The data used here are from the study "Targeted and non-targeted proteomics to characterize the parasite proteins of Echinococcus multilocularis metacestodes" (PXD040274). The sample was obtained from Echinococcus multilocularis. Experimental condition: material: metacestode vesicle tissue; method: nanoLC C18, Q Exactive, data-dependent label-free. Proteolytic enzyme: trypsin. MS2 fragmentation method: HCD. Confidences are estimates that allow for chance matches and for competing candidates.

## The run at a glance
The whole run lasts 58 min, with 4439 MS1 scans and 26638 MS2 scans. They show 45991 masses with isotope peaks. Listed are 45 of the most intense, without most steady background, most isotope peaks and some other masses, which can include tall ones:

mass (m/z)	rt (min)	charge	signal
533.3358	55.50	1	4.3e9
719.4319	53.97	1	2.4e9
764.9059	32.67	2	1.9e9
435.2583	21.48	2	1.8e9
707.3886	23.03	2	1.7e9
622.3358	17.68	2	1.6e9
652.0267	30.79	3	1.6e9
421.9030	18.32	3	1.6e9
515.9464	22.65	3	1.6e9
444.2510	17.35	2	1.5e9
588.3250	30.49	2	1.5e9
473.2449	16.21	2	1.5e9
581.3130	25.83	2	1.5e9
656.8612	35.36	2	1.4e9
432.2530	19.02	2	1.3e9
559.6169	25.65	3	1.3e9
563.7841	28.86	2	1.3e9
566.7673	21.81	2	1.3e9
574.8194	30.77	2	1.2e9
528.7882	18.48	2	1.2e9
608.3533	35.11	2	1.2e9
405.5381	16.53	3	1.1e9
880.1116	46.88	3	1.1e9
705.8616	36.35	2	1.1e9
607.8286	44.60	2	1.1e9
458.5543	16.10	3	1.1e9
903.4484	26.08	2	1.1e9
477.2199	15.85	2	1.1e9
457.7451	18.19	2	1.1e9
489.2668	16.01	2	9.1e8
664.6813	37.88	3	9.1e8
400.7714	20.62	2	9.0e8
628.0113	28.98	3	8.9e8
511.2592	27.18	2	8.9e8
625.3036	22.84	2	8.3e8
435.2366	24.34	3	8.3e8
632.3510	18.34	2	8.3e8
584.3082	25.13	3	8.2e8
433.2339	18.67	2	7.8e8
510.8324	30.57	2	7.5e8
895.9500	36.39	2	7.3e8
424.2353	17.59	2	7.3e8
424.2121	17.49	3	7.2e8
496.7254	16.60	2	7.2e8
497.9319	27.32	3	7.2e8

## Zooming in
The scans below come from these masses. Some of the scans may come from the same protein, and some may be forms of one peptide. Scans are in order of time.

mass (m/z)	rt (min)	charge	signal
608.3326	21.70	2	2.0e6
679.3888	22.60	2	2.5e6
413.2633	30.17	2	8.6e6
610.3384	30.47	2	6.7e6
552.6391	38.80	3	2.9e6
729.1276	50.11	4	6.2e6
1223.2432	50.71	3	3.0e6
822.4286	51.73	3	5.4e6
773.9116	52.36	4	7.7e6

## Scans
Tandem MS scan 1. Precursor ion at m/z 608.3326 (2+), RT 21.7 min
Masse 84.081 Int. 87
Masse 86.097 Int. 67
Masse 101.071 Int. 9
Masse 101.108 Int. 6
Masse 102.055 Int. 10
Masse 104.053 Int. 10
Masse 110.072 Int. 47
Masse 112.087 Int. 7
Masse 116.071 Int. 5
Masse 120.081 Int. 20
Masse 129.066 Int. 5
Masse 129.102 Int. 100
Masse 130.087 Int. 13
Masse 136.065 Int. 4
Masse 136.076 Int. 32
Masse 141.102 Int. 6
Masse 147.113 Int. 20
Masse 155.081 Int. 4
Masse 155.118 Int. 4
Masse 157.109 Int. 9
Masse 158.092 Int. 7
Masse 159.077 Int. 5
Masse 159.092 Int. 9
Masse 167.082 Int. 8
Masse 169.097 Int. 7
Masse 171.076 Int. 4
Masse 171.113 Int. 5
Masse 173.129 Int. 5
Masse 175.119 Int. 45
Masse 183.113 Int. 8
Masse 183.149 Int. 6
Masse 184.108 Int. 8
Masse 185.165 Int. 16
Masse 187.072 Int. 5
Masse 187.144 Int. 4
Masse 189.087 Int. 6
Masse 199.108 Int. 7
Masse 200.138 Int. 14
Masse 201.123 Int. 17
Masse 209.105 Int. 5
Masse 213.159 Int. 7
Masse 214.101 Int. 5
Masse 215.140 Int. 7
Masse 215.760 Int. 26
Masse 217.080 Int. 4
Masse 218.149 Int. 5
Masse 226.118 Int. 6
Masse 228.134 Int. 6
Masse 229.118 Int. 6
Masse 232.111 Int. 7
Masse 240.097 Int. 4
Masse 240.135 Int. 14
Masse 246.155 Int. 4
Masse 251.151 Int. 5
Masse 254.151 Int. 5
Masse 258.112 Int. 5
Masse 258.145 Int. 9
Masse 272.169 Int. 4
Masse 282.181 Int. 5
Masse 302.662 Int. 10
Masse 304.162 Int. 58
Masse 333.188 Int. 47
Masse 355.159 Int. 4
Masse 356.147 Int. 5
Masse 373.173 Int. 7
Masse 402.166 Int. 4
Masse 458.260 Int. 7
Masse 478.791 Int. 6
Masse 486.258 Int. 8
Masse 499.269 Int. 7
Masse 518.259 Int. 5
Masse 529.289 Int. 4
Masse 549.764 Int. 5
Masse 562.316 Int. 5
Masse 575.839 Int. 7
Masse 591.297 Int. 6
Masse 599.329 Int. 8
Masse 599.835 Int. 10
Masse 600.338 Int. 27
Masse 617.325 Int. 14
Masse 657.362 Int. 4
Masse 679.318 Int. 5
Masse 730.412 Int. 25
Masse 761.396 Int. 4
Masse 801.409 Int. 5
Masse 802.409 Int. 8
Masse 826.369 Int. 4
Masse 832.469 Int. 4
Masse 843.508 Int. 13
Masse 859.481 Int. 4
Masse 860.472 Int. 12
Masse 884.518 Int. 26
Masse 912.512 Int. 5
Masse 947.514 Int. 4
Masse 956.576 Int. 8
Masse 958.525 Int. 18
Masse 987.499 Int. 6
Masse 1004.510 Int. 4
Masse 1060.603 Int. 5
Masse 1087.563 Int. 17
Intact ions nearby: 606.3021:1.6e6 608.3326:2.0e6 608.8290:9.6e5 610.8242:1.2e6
Fragment annotation:
175.119	y1
304.162	y2
518.259	y4
617.325	y5
730.412	y6
958.525	y8
1087.563	y9
258.145	b2
373.173	b3
486.258	b4
912.512	b8
157.109	y1-H2O
158.092	y1-NH3
402.166	y3-NH3
240.135	b2-H2O
355.159	b3-H2O
356.147	b3-NH3
101.108	a1
458.260	a4
884.518	a8
84.081	imm(K-NH3)
86.097	imm(L/I)
102.055	imm(E)
112.087	imm(R-NH3)
Peptide call: KEDIIVVDER [almost certain]
Protein: RNA binding protein Lupus La (EmuJ_000192800, A0A087W0A5)

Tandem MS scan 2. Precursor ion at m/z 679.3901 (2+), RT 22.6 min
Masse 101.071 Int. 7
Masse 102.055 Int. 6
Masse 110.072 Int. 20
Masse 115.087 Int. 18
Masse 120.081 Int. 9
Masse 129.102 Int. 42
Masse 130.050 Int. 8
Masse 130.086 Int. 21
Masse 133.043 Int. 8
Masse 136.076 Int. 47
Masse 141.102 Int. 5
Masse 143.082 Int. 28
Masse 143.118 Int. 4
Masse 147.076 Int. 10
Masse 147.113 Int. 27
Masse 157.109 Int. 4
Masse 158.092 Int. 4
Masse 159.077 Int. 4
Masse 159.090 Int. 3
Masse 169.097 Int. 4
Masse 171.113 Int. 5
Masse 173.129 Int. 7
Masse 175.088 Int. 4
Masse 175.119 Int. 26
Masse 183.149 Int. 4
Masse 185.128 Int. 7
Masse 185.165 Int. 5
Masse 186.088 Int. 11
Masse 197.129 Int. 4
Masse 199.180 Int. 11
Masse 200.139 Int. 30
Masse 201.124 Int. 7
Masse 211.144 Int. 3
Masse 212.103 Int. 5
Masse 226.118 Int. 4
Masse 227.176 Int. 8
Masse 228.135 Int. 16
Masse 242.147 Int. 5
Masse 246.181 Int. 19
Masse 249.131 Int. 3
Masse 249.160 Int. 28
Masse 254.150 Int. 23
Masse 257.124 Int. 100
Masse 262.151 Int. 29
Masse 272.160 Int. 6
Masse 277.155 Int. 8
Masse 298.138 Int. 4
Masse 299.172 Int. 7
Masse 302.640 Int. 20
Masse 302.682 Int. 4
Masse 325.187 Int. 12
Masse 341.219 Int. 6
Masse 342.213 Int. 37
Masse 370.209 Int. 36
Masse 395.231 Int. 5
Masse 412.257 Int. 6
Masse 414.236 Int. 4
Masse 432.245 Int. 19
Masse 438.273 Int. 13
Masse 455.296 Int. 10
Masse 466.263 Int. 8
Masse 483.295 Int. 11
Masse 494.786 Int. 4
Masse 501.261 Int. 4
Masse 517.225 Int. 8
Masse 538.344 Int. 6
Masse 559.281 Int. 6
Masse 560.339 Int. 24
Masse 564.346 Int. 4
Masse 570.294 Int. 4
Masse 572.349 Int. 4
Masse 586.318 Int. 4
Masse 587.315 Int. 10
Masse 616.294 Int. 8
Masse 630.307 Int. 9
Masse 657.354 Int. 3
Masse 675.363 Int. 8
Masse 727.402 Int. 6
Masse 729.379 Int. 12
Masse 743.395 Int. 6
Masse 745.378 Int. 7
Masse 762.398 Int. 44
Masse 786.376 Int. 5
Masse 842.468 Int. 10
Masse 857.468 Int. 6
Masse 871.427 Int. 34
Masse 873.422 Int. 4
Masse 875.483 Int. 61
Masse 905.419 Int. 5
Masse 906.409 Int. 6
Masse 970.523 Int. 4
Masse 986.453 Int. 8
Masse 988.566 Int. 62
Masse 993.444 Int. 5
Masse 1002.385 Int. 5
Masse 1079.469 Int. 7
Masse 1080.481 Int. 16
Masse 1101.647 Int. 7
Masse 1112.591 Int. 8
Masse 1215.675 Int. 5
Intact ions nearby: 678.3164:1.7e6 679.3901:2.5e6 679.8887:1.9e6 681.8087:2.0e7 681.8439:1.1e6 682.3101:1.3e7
Fragment annotation:
147.113	y1
246.181	y2
432.245	y4
560.339	y5
675.363	y6
762.398	y7
875.483	y8
988.566	y9
494.786	y9++
1101.647	y10
143.082	b2
257.124	b3
370.209	b4
483.295	b5
1112.591	b11
129.102	y1-H2O
130.086	y1-NH3
414.236	y4-H2O
657.354	y6-H2O
745.378	y7-NH3
857.468	y8-H2O
466.263	b5-NH3
115.087	a2
342.213	a4
455.296	a5
158.092	internal-AN-CO
173.129	internal-LS-CO
186.088	internal-AN
199.180	internal-IL-CO
200.139	internal-NI-CO
201.124	internal-LS
227.176	internal-IL
228.135	internal-NI
299.172	internal-ANI
341.219	internal-NIL
412.257	internal-ANIL
102.055	imm(E)
Peptide call: AANILLSDKGEVK [almost certain]
Protein: non-specific serine/threonine protein kinase (EmuJ_000423200, A0A068XXQ9)

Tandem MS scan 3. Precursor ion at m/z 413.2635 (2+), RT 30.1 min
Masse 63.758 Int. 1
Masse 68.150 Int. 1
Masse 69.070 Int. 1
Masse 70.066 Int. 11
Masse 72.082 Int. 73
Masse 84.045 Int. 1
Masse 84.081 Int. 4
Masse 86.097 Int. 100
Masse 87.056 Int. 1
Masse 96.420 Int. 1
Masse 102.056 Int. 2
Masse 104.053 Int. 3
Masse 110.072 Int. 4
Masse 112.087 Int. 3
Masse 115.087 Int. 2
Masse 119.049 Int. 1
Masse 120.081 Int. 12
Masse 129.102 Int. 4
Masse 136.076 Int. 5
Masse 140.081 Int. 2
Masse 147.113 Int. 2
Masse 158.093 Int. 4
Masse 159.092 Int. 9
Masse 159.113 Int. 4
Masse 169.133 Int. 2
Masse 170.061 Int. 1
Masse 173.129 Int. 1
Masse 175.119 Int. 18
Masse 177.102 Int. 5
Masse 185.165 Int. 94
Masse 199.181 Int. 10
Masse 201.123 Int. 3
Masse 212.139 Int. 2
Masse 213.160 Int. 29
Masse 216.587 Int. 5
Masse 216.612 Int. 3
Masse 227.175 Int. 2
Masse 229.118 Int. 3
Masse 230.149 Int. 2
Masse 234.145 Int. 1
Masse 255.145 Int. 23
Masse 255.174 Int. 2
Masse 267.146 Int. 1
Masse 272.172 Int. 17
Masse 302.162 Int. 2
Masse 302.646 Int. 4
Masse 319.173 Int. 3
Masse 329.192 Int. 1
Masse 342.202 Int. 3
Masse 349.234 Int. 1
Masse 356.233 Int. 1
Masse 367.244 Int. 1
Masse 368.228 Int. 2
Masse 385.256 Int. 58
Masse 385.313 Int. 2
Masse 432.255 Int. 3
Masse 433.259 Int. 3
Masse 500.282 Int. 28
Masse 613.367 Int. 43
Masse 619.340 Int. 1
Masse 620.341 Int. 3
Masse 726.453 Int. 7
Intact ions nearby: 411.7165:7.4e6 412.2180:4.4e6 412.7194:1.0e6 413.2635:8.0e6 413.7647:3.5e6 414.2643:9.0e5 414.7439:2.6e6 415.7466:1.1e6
Fragment annotation:
175.119	y1
272.172	y2
385.256	y3
500.282	y4
613.367	y5
726.453	y6
213.160	b2
158.093	y1-NH3
255.145	y2-NH3
367.244	y3-H2O
368.228	y3-NH3
185.165	a2
199.181	internal-LL-CO
201.123	internal-LD-CO
227.175	internal-LL
229.118	internal-LD
342.202	internal-LLD
70.066	imm(P)
72.082	imm(V)
86.097	imm(L/I)
112.087	imm(R-NH3)
Peptide call: VLLDIPR [about even] / VLLDLPR [about even]
Protein: non-specific serine/threonine protein kinase (EmuJ_000423200, A0A068XXQ9)

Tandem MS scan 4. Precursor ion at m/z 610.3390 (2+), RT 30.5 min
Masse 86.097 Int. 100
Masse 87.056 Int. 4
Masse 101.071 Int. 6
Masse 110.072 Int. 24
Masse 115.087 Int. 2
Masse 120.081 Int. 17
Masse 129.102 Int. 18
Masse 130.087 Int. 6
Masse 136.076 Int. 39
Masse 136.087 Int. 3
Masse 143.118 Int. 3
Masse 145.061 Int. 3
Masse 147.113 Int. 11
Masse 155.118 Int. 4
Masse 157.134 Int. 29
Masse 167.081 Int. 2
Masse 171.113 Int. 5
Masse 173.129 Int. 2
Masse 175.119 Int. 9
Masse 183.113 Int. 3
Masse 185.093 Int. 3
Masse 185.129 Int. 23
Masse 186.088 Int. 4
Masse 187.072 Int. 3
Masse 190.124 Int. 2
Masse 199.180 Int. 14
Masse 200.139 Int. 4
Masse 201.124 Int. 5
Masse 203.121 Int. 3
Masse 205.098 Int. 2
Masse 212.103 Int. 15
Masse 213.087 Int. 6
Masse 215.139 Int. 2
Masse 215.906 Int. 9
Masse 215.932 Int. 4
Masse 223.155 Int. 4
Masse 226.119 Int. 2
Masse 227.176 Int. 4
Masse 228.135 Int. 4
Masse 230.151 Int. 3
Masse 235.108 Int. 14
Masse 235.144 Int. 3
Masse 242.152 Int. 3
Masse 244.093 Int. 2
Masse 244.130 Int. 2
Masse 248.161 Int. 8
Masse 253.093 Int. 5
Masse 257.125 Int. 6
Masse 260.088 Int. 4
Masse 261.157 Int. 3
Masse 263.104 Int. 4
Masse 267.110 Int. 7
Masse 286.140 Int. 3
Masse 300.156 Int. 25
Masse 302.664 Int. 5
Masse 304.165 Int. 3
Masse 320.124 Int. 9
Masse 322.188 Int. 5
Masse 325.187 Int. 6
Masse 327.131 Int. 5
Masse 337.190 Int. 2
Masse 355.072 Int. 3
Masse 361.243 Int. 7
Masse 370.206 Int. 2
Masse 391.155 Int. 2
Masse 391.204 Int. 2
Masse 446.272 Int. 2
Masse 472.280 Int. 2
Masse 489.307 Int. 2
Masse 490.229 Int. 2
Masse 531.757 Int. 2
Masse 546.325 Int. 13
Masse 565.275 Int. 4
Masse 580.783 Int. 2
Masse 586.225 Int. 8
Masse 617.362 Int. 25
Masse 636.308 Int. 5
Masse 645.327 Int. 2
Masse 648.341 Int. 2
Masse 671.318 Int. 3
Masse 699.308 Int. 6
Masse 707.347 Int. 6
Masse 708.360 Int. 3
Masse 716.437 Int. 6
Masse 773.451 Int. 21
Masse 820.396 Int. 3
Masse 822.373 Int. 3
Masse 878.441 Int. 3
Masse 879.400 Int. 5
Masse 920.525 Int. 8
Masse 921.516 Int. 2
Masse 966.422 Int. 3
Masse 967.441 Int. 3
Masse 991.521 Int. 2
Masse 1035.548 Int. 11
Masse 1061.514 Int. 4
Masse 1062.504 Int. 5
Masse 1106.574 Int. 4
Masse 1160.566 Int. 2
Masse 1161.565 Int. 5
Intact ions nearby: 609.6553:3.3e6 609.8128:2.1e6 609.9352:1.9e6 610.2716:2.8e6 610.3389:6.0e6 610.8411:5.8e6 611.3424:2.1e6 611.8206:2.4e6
Fragment annotation:
147.113	y1
248.161	y2
361.243	y3
489.307	y4
546.325	y5
617.362	y6
716.437	y7
773.451	y8
920.525	y9
1035.548	y10
185.129	b2
300.156	b3
129.102	y1-H2O
130.087	y1-NH3
230.151	y2-H2O
472.280	y4-NH3
157.134	a2
143.118	internal-VA-CO
171.113	internal-VA
186.088	internal-GQ
187.072	internal-AD
205.098	internal-FG
215.139	internal-LT
228.135	internal-GVA
235.108	internal-DF-CO
242.152	internal-QL
257.125	internal-AGQ
263.104	internal-DF
304.165	internal-FGV
320.124	internal-DFG
370.206	internal-AGQL
86.097	imm(L/I)
101.071	imm(Q)
120.081	imm(F)
Peptide call: LADFGVAGQLTK [almost certain]
Protein: non-specific serine/threonine protein kinase (EmuJ_000423200, A0A068XXQ9)

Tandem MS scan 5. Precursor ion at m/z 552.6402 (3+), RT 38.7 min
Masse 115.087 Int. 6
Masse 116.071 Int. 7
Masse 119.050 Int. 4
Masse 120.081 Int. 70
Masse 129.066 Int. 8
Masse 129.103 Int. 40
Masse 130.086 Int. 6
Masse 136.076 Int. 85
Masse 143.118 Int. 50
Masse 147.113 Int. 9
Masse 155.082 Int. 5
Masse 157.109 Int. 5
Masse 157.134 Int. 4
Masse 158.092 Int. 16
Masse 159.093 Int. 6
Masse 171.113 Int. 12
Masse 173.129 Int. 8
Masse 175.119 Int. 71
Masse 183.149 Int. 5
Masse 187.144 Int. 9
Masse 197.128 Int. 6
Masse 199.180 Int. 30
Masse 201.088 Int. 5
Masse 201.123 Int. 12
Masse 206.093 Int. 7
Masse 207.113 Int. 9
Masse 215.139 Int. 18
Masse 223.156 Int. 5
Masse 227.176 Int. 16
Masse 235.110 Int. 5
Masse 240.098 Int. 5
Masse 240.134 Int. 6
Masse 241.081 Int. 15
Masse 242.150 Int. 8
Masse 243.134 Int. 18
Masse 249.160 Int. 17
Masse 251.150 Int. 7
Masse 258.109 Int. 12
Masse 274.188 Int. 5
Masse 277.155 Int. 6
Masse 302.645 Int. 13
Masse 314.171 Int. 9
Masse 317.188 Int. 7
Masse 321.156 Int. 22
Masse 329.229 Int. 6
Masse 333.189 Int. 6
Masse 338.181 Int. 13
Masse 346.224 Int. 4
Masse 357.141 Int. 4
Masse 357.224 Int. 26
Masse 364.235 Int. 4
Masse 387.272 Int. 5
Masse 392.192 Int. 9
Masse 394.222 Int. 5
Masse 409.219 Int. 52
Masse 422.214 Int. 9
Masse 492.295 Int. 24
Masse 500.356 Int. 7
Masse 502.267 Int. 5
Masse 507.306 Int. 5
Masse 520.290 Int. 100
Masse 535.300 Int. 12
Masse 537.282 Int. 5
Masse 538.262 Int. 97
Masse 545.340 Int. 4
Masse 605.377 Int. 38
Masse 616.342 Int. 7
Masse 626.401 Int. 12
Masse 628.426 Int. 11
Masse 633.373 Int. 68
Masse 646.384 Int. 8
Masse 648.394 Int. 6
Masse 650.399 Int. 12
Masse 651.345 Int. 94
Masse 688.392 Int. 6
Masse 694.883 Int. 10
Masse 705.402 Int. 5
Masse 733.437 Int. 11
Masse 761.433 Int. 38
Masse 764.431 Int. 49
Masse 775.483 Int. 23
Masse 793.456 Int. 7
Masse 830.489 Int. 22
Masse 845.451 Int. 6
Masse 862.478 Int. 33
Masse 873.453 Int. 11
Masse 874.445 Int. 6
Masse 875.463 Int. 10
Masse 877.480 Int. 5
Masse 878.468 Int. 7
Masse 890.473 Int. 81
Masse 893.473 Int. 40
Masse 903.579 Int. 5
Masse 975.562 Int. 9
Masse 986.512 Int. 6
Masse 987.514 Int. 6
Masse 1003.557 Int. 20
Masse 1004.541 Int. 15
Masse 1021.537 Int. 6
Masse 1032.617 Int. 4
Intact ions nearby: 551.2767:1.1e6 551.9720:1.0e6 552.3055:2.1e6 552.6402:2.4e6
Fragment annotation:
175.119	y1
338.181	y2
409.219	y3
538.262	y4
651.345	y5
764.431	y6
893.473	y7
1021.537	y8
357.224	b3
520.290	b4
633.373	b5
317.188	b5++
761.433	b6
890.473	b7
1003.557	b8
157.109	y1-H2O
158.092	y1-NH3
321.156	y2-NH3
392.192	y3-NH3
875.463	y7-H2O
502.267	y8-H2O++
616.342	b5-NH3
873.453	b7-NH3
329.229	a3
492.295	a4
605.377	a5
733.437	a6
862.478	a7
975.562	a8
173.129	internal-TV-CO
199.180	internal-LI-CO
201.088	internal-EA
201.123	internal-TV
207.113	internal-AY-CO
215.139	internal-EL-CO
227.176	internal-LI
235.110	internal-AY
240.098	internal-QE-H2O
242.150	internal-LQ
243.134	internal-EL
249.160	internal-YL-CO
258.109	internal-QE
277.155	internal-YL
314.171	internal-IEA
136.076	imm(Y)
Peptide call: RTVYLQELIEAYR with an M+2 precursor [almost certain]
Protein: non-specific serine/threonine protein kinase (EmuJ_000423200, A0A068XXQ9)

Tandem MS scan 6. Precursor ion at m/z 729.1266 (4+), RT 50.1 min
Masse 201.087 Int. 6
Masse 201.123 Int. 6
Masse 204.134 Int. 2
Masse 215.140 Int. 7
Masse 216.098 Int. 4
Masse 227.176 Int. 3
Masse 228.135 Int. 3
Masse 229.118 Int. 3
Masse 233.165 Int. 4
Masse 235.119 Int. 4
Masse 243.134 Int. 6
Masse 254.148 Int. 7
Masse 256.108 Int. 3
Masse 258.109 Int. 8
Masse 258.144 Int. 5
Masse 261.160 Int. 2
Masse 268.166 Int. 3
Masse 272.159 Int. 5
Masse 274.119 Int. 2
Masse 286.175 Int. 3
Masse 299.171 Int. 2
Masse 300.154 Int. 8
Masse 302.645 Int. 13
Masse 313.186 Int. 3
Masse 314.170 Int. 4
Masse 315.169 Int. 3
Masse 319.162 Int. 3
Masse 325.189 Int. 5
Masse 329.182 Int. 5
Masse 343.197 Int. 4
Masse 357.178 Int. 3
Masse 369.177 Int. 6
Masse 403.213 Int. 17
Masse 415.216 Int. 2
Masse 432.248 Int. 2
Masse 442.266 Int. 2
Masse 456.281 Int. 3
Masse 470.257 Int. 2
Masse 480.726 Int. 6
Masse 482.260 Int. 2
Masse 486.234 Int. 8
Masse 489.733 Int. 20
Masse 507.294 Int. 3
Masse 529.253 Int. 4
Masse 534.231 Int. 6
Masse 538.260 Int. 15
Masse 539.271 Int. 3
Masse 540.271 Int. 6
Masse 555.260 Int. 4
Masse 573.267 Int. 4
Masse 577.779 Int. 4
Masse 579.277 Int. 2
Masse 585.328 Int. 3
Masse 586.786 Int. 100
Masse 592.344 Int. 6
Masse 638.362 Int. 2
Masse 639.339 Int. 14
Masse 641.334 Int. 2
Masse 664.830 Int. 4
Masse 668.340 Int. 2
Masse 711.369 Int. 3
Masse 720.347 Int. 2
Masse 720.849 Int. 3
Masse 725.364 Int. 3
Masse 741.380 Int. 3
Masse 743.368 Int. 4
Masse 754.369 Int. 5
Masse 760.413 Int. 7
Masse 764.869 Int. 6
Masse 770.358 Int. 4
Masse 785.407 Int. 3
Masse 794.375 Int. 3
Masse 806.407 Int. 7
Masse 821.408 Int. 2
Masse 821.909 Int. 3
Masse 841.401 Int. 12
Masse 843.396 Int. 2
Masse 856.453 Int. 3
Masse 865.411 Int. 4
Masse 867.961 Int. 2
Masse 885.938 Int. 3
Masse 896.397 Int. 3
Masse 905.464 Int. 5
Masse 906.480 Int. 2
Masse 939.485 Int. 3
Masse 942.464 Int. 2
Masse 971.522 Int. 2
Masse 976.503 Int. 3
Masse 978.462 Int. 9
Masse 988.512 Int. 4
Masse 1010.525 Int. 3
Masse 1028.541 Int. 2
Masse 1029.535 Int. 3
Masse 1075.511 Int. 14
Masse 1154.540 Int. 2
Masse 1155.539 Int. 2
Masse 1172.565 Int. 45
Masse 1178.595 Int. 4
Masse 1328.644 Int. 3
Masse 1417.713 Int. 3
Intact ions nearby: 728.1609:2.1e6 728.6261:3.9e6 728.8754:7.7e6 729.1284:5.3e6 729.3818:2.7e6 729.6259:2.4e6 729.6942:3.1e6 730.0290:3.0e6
Fragment annotation:
403.213	y3
540.271	y4
639.339	y5
754.369	y6
841.401	y7
978.462	y8
489.733	y8++
1075.511	y9
538.260	y9++
1172.565	y10
586.786	y10++
1328.644	y12
664.830	y12++
764.869	y14++
821.408	y15++
885.938	y16++
942.464	y17++
300.154	b3
486.234	b4
573.267	b5
743.368	b7
856.453	b8
1028.541	b10
369.177	y6-NH3++
480.726	y8-H2O++
529.253	y9-H2O++
1154.540	y10-H2O
1155.539	y10-NH3
577.779	y10-H2O++
720.347	y13-H2O++
555.260	b5-H2O
668.340	b6-H2O
725.364	b7-H2O
939.485	b9-H2O
1010.525	b10-H2O
272.159	a3
201.087	internal-AE
201.123	internal-SL
215.140	internal-IT
229.118	internal-DI
235.119	internal-PH
243.134	internal-IE
254.148	internal-GVP
256.108	internal-WS-H2O
258.109	internal-AEG
258.144	internal-SLG
268.166	internal-ITA-H2O
274.119	internal-WS
286.175	internal-ITA
314.170	internal-AIE
343.197	internal-GITA
357.178	internal-AEGV
415.216	internal-TAIE
534.231	internal-PPHSD
720.849	y13-H2O++ isotope
821.909	y15++ isotope
Peptide call: ADIWSLGITAIELAEGVPPHSDVHPMR with an M+2 precursor [almost certain]
Protein: non-specific serine/threonine protein kinase (EmuJ_000423200, A0A068XXQ9)

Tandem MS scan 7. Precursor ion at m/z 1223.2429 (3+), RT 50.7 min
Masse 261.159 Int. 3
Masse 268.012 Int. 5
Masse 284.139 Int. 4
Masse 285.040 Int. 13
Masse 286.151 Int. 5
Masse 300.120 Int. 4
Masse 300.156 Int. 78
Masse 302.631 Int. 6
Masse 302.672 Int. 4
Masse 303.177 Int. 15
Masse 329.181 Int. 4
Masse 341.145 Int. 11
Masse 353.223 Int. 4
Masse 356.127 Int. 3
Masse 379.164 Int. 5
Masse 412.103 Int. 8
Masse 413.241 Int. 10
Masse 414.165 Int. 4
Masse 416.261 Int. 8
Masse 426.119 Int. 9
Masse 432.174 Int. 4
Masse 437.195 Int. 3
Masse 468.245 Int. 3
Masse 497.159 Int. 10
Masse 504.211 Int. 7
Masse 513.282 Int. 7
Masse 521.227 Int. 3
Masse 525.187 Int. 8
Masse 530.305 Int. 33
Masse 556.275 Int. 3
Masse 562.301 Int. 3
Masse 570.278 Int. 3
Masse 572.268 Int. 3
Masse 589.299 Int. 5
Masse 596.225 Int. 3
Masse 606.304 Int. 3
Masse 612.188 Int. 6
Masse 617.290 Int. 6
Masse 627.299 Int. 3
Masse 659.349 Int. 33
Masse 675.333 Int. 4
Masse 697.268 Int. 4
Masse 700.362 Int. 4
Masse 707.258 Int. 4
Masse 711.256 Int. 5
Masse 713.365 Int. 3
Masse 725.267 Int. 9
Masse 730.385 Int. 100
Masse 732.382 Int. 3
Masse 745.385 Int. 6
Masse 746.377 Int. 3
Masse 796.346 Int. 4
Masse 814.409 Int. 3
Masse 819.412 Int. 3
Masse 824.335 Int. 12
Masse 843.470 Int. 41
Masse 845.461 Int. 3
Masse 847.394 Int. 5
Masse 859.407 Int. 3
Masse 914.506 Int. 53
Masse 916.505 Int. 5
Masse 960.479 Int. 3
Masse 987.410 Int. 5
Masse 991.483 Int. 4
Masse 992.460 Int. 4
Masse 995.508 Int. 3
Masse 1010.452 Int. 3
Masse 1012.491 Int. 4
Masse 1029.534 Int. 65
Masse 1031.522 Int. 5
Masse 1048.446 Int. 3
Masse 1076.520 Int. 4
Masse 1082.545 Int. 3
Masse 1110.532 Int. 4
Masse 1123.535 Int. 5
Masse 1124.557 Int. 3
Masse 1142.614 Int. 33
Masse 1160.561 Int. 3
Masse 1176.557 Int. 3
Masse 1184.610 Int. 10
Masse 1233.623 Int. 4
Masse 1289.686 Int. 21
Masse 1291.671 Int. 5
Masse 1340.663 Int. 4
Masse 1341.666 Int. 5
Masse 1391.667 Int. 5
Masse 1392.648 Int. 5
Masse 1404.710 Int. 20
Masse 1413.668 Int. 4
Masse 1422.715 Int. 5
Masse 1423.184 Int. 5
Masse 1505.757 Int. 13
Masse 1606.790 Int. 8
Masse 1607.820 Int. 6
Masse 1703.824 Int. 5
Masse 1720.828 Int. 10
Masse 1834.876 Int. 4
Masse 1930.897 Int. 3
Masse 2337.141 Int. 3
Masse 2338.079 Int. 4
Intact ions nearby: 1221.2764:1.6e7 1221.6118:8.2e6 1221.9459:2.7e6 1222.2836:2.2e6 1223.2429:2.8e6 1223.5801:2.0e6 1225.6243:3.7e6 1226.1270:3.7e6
Fragment annotation: -
Peptide call: unknown

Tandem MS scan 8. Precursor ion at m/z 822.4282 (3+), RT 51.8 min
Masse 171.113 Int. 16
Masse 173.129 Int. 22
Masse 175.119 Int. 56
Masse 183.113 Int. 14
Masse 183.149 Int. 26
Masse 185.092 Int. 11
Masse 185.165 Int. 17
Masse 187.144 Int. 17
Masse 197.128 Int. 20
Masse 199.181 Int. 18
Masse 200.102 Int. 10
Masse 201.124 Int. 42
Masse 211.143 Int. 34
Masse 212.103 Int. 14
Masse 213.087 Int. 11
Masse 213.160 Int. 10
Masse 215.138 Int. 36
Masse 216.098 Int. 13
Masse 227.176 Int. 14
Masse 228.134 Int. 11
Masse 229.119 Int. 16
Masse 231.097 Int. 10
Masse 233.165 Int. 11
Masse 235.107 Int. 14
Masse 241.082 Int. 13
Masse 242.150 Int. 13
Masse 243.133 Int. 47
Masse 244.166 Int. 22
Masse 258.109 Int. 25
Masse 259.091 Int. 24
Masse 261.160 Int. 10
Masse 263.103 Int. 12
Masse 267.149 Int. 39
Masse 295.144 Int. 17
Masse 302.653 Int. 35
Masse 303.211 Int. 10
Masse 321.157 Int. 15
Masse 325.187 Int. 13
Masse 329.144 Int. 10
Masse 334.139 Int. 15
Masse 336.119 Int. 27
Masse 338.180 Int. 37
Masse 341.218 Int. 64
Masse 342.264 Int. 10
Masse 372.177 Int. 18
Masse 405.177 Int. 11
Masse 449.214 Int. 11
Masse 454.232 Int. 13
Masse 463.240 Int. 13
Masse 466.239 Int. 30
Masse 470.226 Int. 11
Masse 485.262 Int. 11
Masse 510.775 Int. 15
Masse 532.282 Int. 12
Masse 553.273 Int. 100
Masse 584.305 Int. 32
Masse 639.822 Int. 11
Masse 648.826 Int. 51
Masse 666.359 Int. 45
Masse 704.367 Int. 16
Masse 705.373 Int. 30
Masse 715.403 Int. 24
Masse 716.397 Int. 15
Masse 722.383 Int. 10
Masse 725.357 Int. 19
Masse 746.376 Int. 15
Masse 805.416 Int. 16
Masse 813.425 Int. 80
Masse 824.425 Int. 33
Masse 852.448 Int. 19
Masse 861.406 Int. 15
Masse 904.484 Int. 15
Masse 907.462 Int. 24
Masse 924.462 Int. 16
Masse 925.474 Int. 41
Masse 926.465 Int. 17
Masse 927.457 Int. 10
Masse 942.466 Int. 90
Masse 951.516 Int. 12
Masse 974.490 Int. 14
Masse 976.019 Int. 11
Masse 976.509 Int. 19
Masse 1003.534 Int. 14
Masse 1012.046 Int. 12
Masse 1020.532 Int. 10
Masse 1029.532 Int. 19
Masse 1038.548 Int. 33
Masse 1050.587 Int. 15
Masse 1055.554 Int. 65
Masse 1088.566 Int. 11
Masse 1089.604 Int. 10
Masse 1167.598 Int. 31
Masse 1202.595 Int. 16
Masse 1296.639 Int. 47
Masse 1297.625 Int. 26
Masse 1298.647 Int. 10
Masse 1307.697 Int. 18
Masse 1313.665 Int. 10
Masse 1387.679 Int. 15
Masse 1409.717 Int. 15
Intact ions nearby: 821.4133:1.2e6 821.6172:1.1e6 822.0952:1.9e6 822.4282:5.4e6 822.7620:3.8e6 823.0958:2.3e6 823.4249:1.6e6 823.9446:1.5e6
Fragment annotation:
175.119	y1
338.180	y2
466.239	y3
553.273	y4
666.359	y5
813.425	y6
942.466	y7
1055.554	y8
212.103	b2
325.187	b3
725.357	b6
824.425	b7
925.474	b8
463.240	b8++
1038.548	b9
1167.598	b10
584.305	b10++
1296.639	b11
648.826	b11++
1409.717	b12
705.373	b12++
321.157	y2-NH3
449.214	y3-NH3
924.462	y7-H2O
907.462	b8-H2O
454.232	b8-H2O++
510.775	b9-H2O++
639.822	b11-H2O++
173.129	internal-VT-CO
183.113	internal-VT-H2O
183.149	internal-PL-CO
187.144	internal-TL-CO
197.128	internal-TL-H2O
199.181	internal-LL-CO
201.124	internal-VT
211.143	internal-PL
215.138	internal-TL
216.098	internal-SQ
227.176	internal-LL
231.097	internal-EE-CO
233.165	internal-FL-CO
241.082	internal-EE-H2O
243.133	internal-LE
259.091	internal-EE
261.160	internal-FL
372.177	internal-LEE
485.262	internal-LEEL
Peptide call: NPLREDVTLEELLEFLSQYR with an M+1 precursor [almost certain]
Protein: RNA binding protein Lupus La (EmuJ_000192800, A0A087W0A5)

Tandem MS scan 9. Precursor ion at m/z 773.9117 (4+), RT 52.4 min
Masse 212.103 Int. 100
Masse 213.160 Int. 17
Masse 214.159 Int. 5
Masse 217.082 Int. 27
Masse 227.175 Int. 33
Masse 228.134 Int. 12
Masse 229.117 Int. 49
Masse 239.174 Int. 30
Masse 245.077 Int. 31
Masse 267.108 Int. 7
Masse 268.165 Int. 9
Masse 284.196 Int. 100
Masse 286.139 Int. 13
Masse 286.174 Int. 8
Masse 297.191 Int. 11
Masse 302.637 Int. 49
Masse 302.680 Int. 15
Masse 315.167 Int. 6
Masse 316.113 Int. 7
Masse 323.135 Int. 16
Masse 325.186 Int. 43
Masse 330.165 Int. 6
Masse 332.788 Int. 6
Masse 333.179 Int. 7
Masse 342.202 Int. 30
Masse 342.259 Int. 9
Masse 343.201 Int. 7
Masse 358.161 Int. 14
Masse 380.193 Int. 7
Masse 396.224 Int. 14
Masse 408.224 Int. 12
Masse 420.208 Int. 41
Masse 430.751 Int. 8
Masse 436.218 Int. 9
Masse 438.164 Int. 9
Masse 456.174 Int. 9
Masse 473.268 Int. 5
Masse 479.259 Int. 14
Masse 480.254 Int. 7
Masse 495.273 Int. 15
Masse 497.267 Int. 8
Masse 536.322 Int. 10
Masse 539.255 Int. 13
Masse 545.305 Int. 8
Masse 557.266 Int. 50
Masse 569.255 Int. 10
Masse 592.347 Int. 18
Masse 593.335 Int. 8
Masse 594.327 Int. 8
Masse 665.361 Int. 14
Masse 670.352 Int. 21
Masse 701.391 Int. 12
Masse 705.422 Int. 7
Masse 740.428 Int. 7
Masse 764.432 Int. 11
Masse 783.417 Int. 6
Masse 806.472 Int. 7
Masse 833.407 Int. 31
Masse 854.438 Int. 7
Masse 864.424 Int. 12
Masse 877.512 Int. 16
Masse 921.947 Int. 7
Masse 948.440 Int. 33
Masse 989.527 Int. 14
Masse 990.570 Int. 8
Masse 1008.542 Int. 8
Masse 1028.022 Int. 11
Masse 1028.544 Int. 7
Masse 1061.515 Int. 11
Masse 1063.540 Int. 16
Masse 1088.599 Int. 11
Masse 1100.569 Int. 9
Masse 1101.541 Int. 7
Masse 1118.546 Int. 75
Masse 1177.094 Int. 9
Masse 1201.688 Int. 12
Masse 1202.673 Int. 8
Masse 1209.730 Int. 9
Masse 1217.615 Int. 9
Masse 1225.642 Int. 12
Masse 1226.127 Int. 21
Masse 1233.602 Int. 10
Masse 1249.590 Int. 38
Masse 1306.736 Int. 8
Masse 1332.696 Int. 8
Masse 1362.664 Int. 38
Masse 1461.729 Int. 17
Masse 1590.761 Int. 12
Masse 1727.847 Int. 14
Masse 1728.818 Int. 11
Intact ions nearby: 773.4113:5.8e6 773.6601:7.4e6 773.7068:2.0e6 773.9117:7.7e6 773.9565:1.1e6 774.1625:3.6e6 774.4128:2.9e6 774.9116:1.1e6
Fragment annotation:
333.179	y3
420.208	y4
557.266	y5
670.352	y6
833.407	y7
948.440	y8
1061.515	y9
1118.546	y10
1249.590	y11
1362.664	y12
1461.729	y13
1590.761	y14
1727.847	y15
864.424	y15++
1028.022	y18++
1063.540	y19++
1177.094	y21++
1225.642	y22++
284.196	b3
315.167	y3-H2O
539.255	y5-H2O
1101.541	y10-NH3
268.165	internal-IAT-H2O
286.139	internal-GLD
286.174	internal-IAT
325.186	internal-PNI
342.202	internal-IID
358.161	internal-IDE
380.193	internal-LHE
396.224	internal-PNIA
456.174	internal-DEPN
479.259	internal-LHEV
497.267	internal-PNIAT
Peptide call: AVIIDEPNIATILHEVLMGLDYLHSEGK with an M+2 precursor [almost certain]
Protein: non-specific serine/threonine protein kinase (EmuJ_000423200, A0A068XXQ9)

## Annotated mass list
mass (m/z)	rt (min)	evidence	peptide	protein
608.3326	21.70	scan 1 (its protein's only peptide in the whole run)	KEDIIVVDER	RNA binding protein Lupus La (A0A087W0A5) (rests on one peptide)
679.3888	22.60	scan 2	AANILLSDKGEVK	non-specific serine/threonine protein kinase (A0A068XXQ9)
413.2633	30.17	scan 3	VLLDIPR (I or L uncertain)	non-specific serine/threonine protein kinase (A0A068XXQ9)
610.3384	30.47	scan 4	LADFGVAGQLTK	non-specific serine/threonine protein kinase (A0A068XXQ9)
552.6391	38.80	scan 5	RTVYLQELIEAYR with an M+2 precursor	non-specific serine/threonine protein kinase (A0A068XXQ9)
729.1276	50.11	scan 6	ADIWSLGITAIELAEGVPPHSDVHPMR with an M+2 precursor	non-specific serine/threonine protein kinase (A0A068XXQ9)
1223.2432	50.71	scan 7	no label	-
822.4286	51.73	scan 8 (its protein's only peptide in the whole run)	NPLREDVTLEELLEFLSQYR with an M+1 precursor	RNA binding protein Lupus La (A0A087W0A5) (rests on one peptide)
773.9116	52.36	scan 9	AVIIDEPNIATILHEVLMGLDYLHSEGK with an M+2 precursor	non-specific serine/threonine protein kinase (A0A068XXQ9)

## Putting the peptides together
- Scans 1 and 8: 2 peptides of RNA binding protein Lupus La (EmuJ_000192800, A0A087W0A5). These scans cover residues 378-397 and 447-456 of its 794 residues.
- Scans 2, 3, 4, 5, 6 and 9: 6 peptides of non-specific serine/threonine protein kinase (EmuJ_000423200, A0A068XXQ9). These scans cover residues 103-130, 137-161, 190-223 and 269-281 of its 558 residues.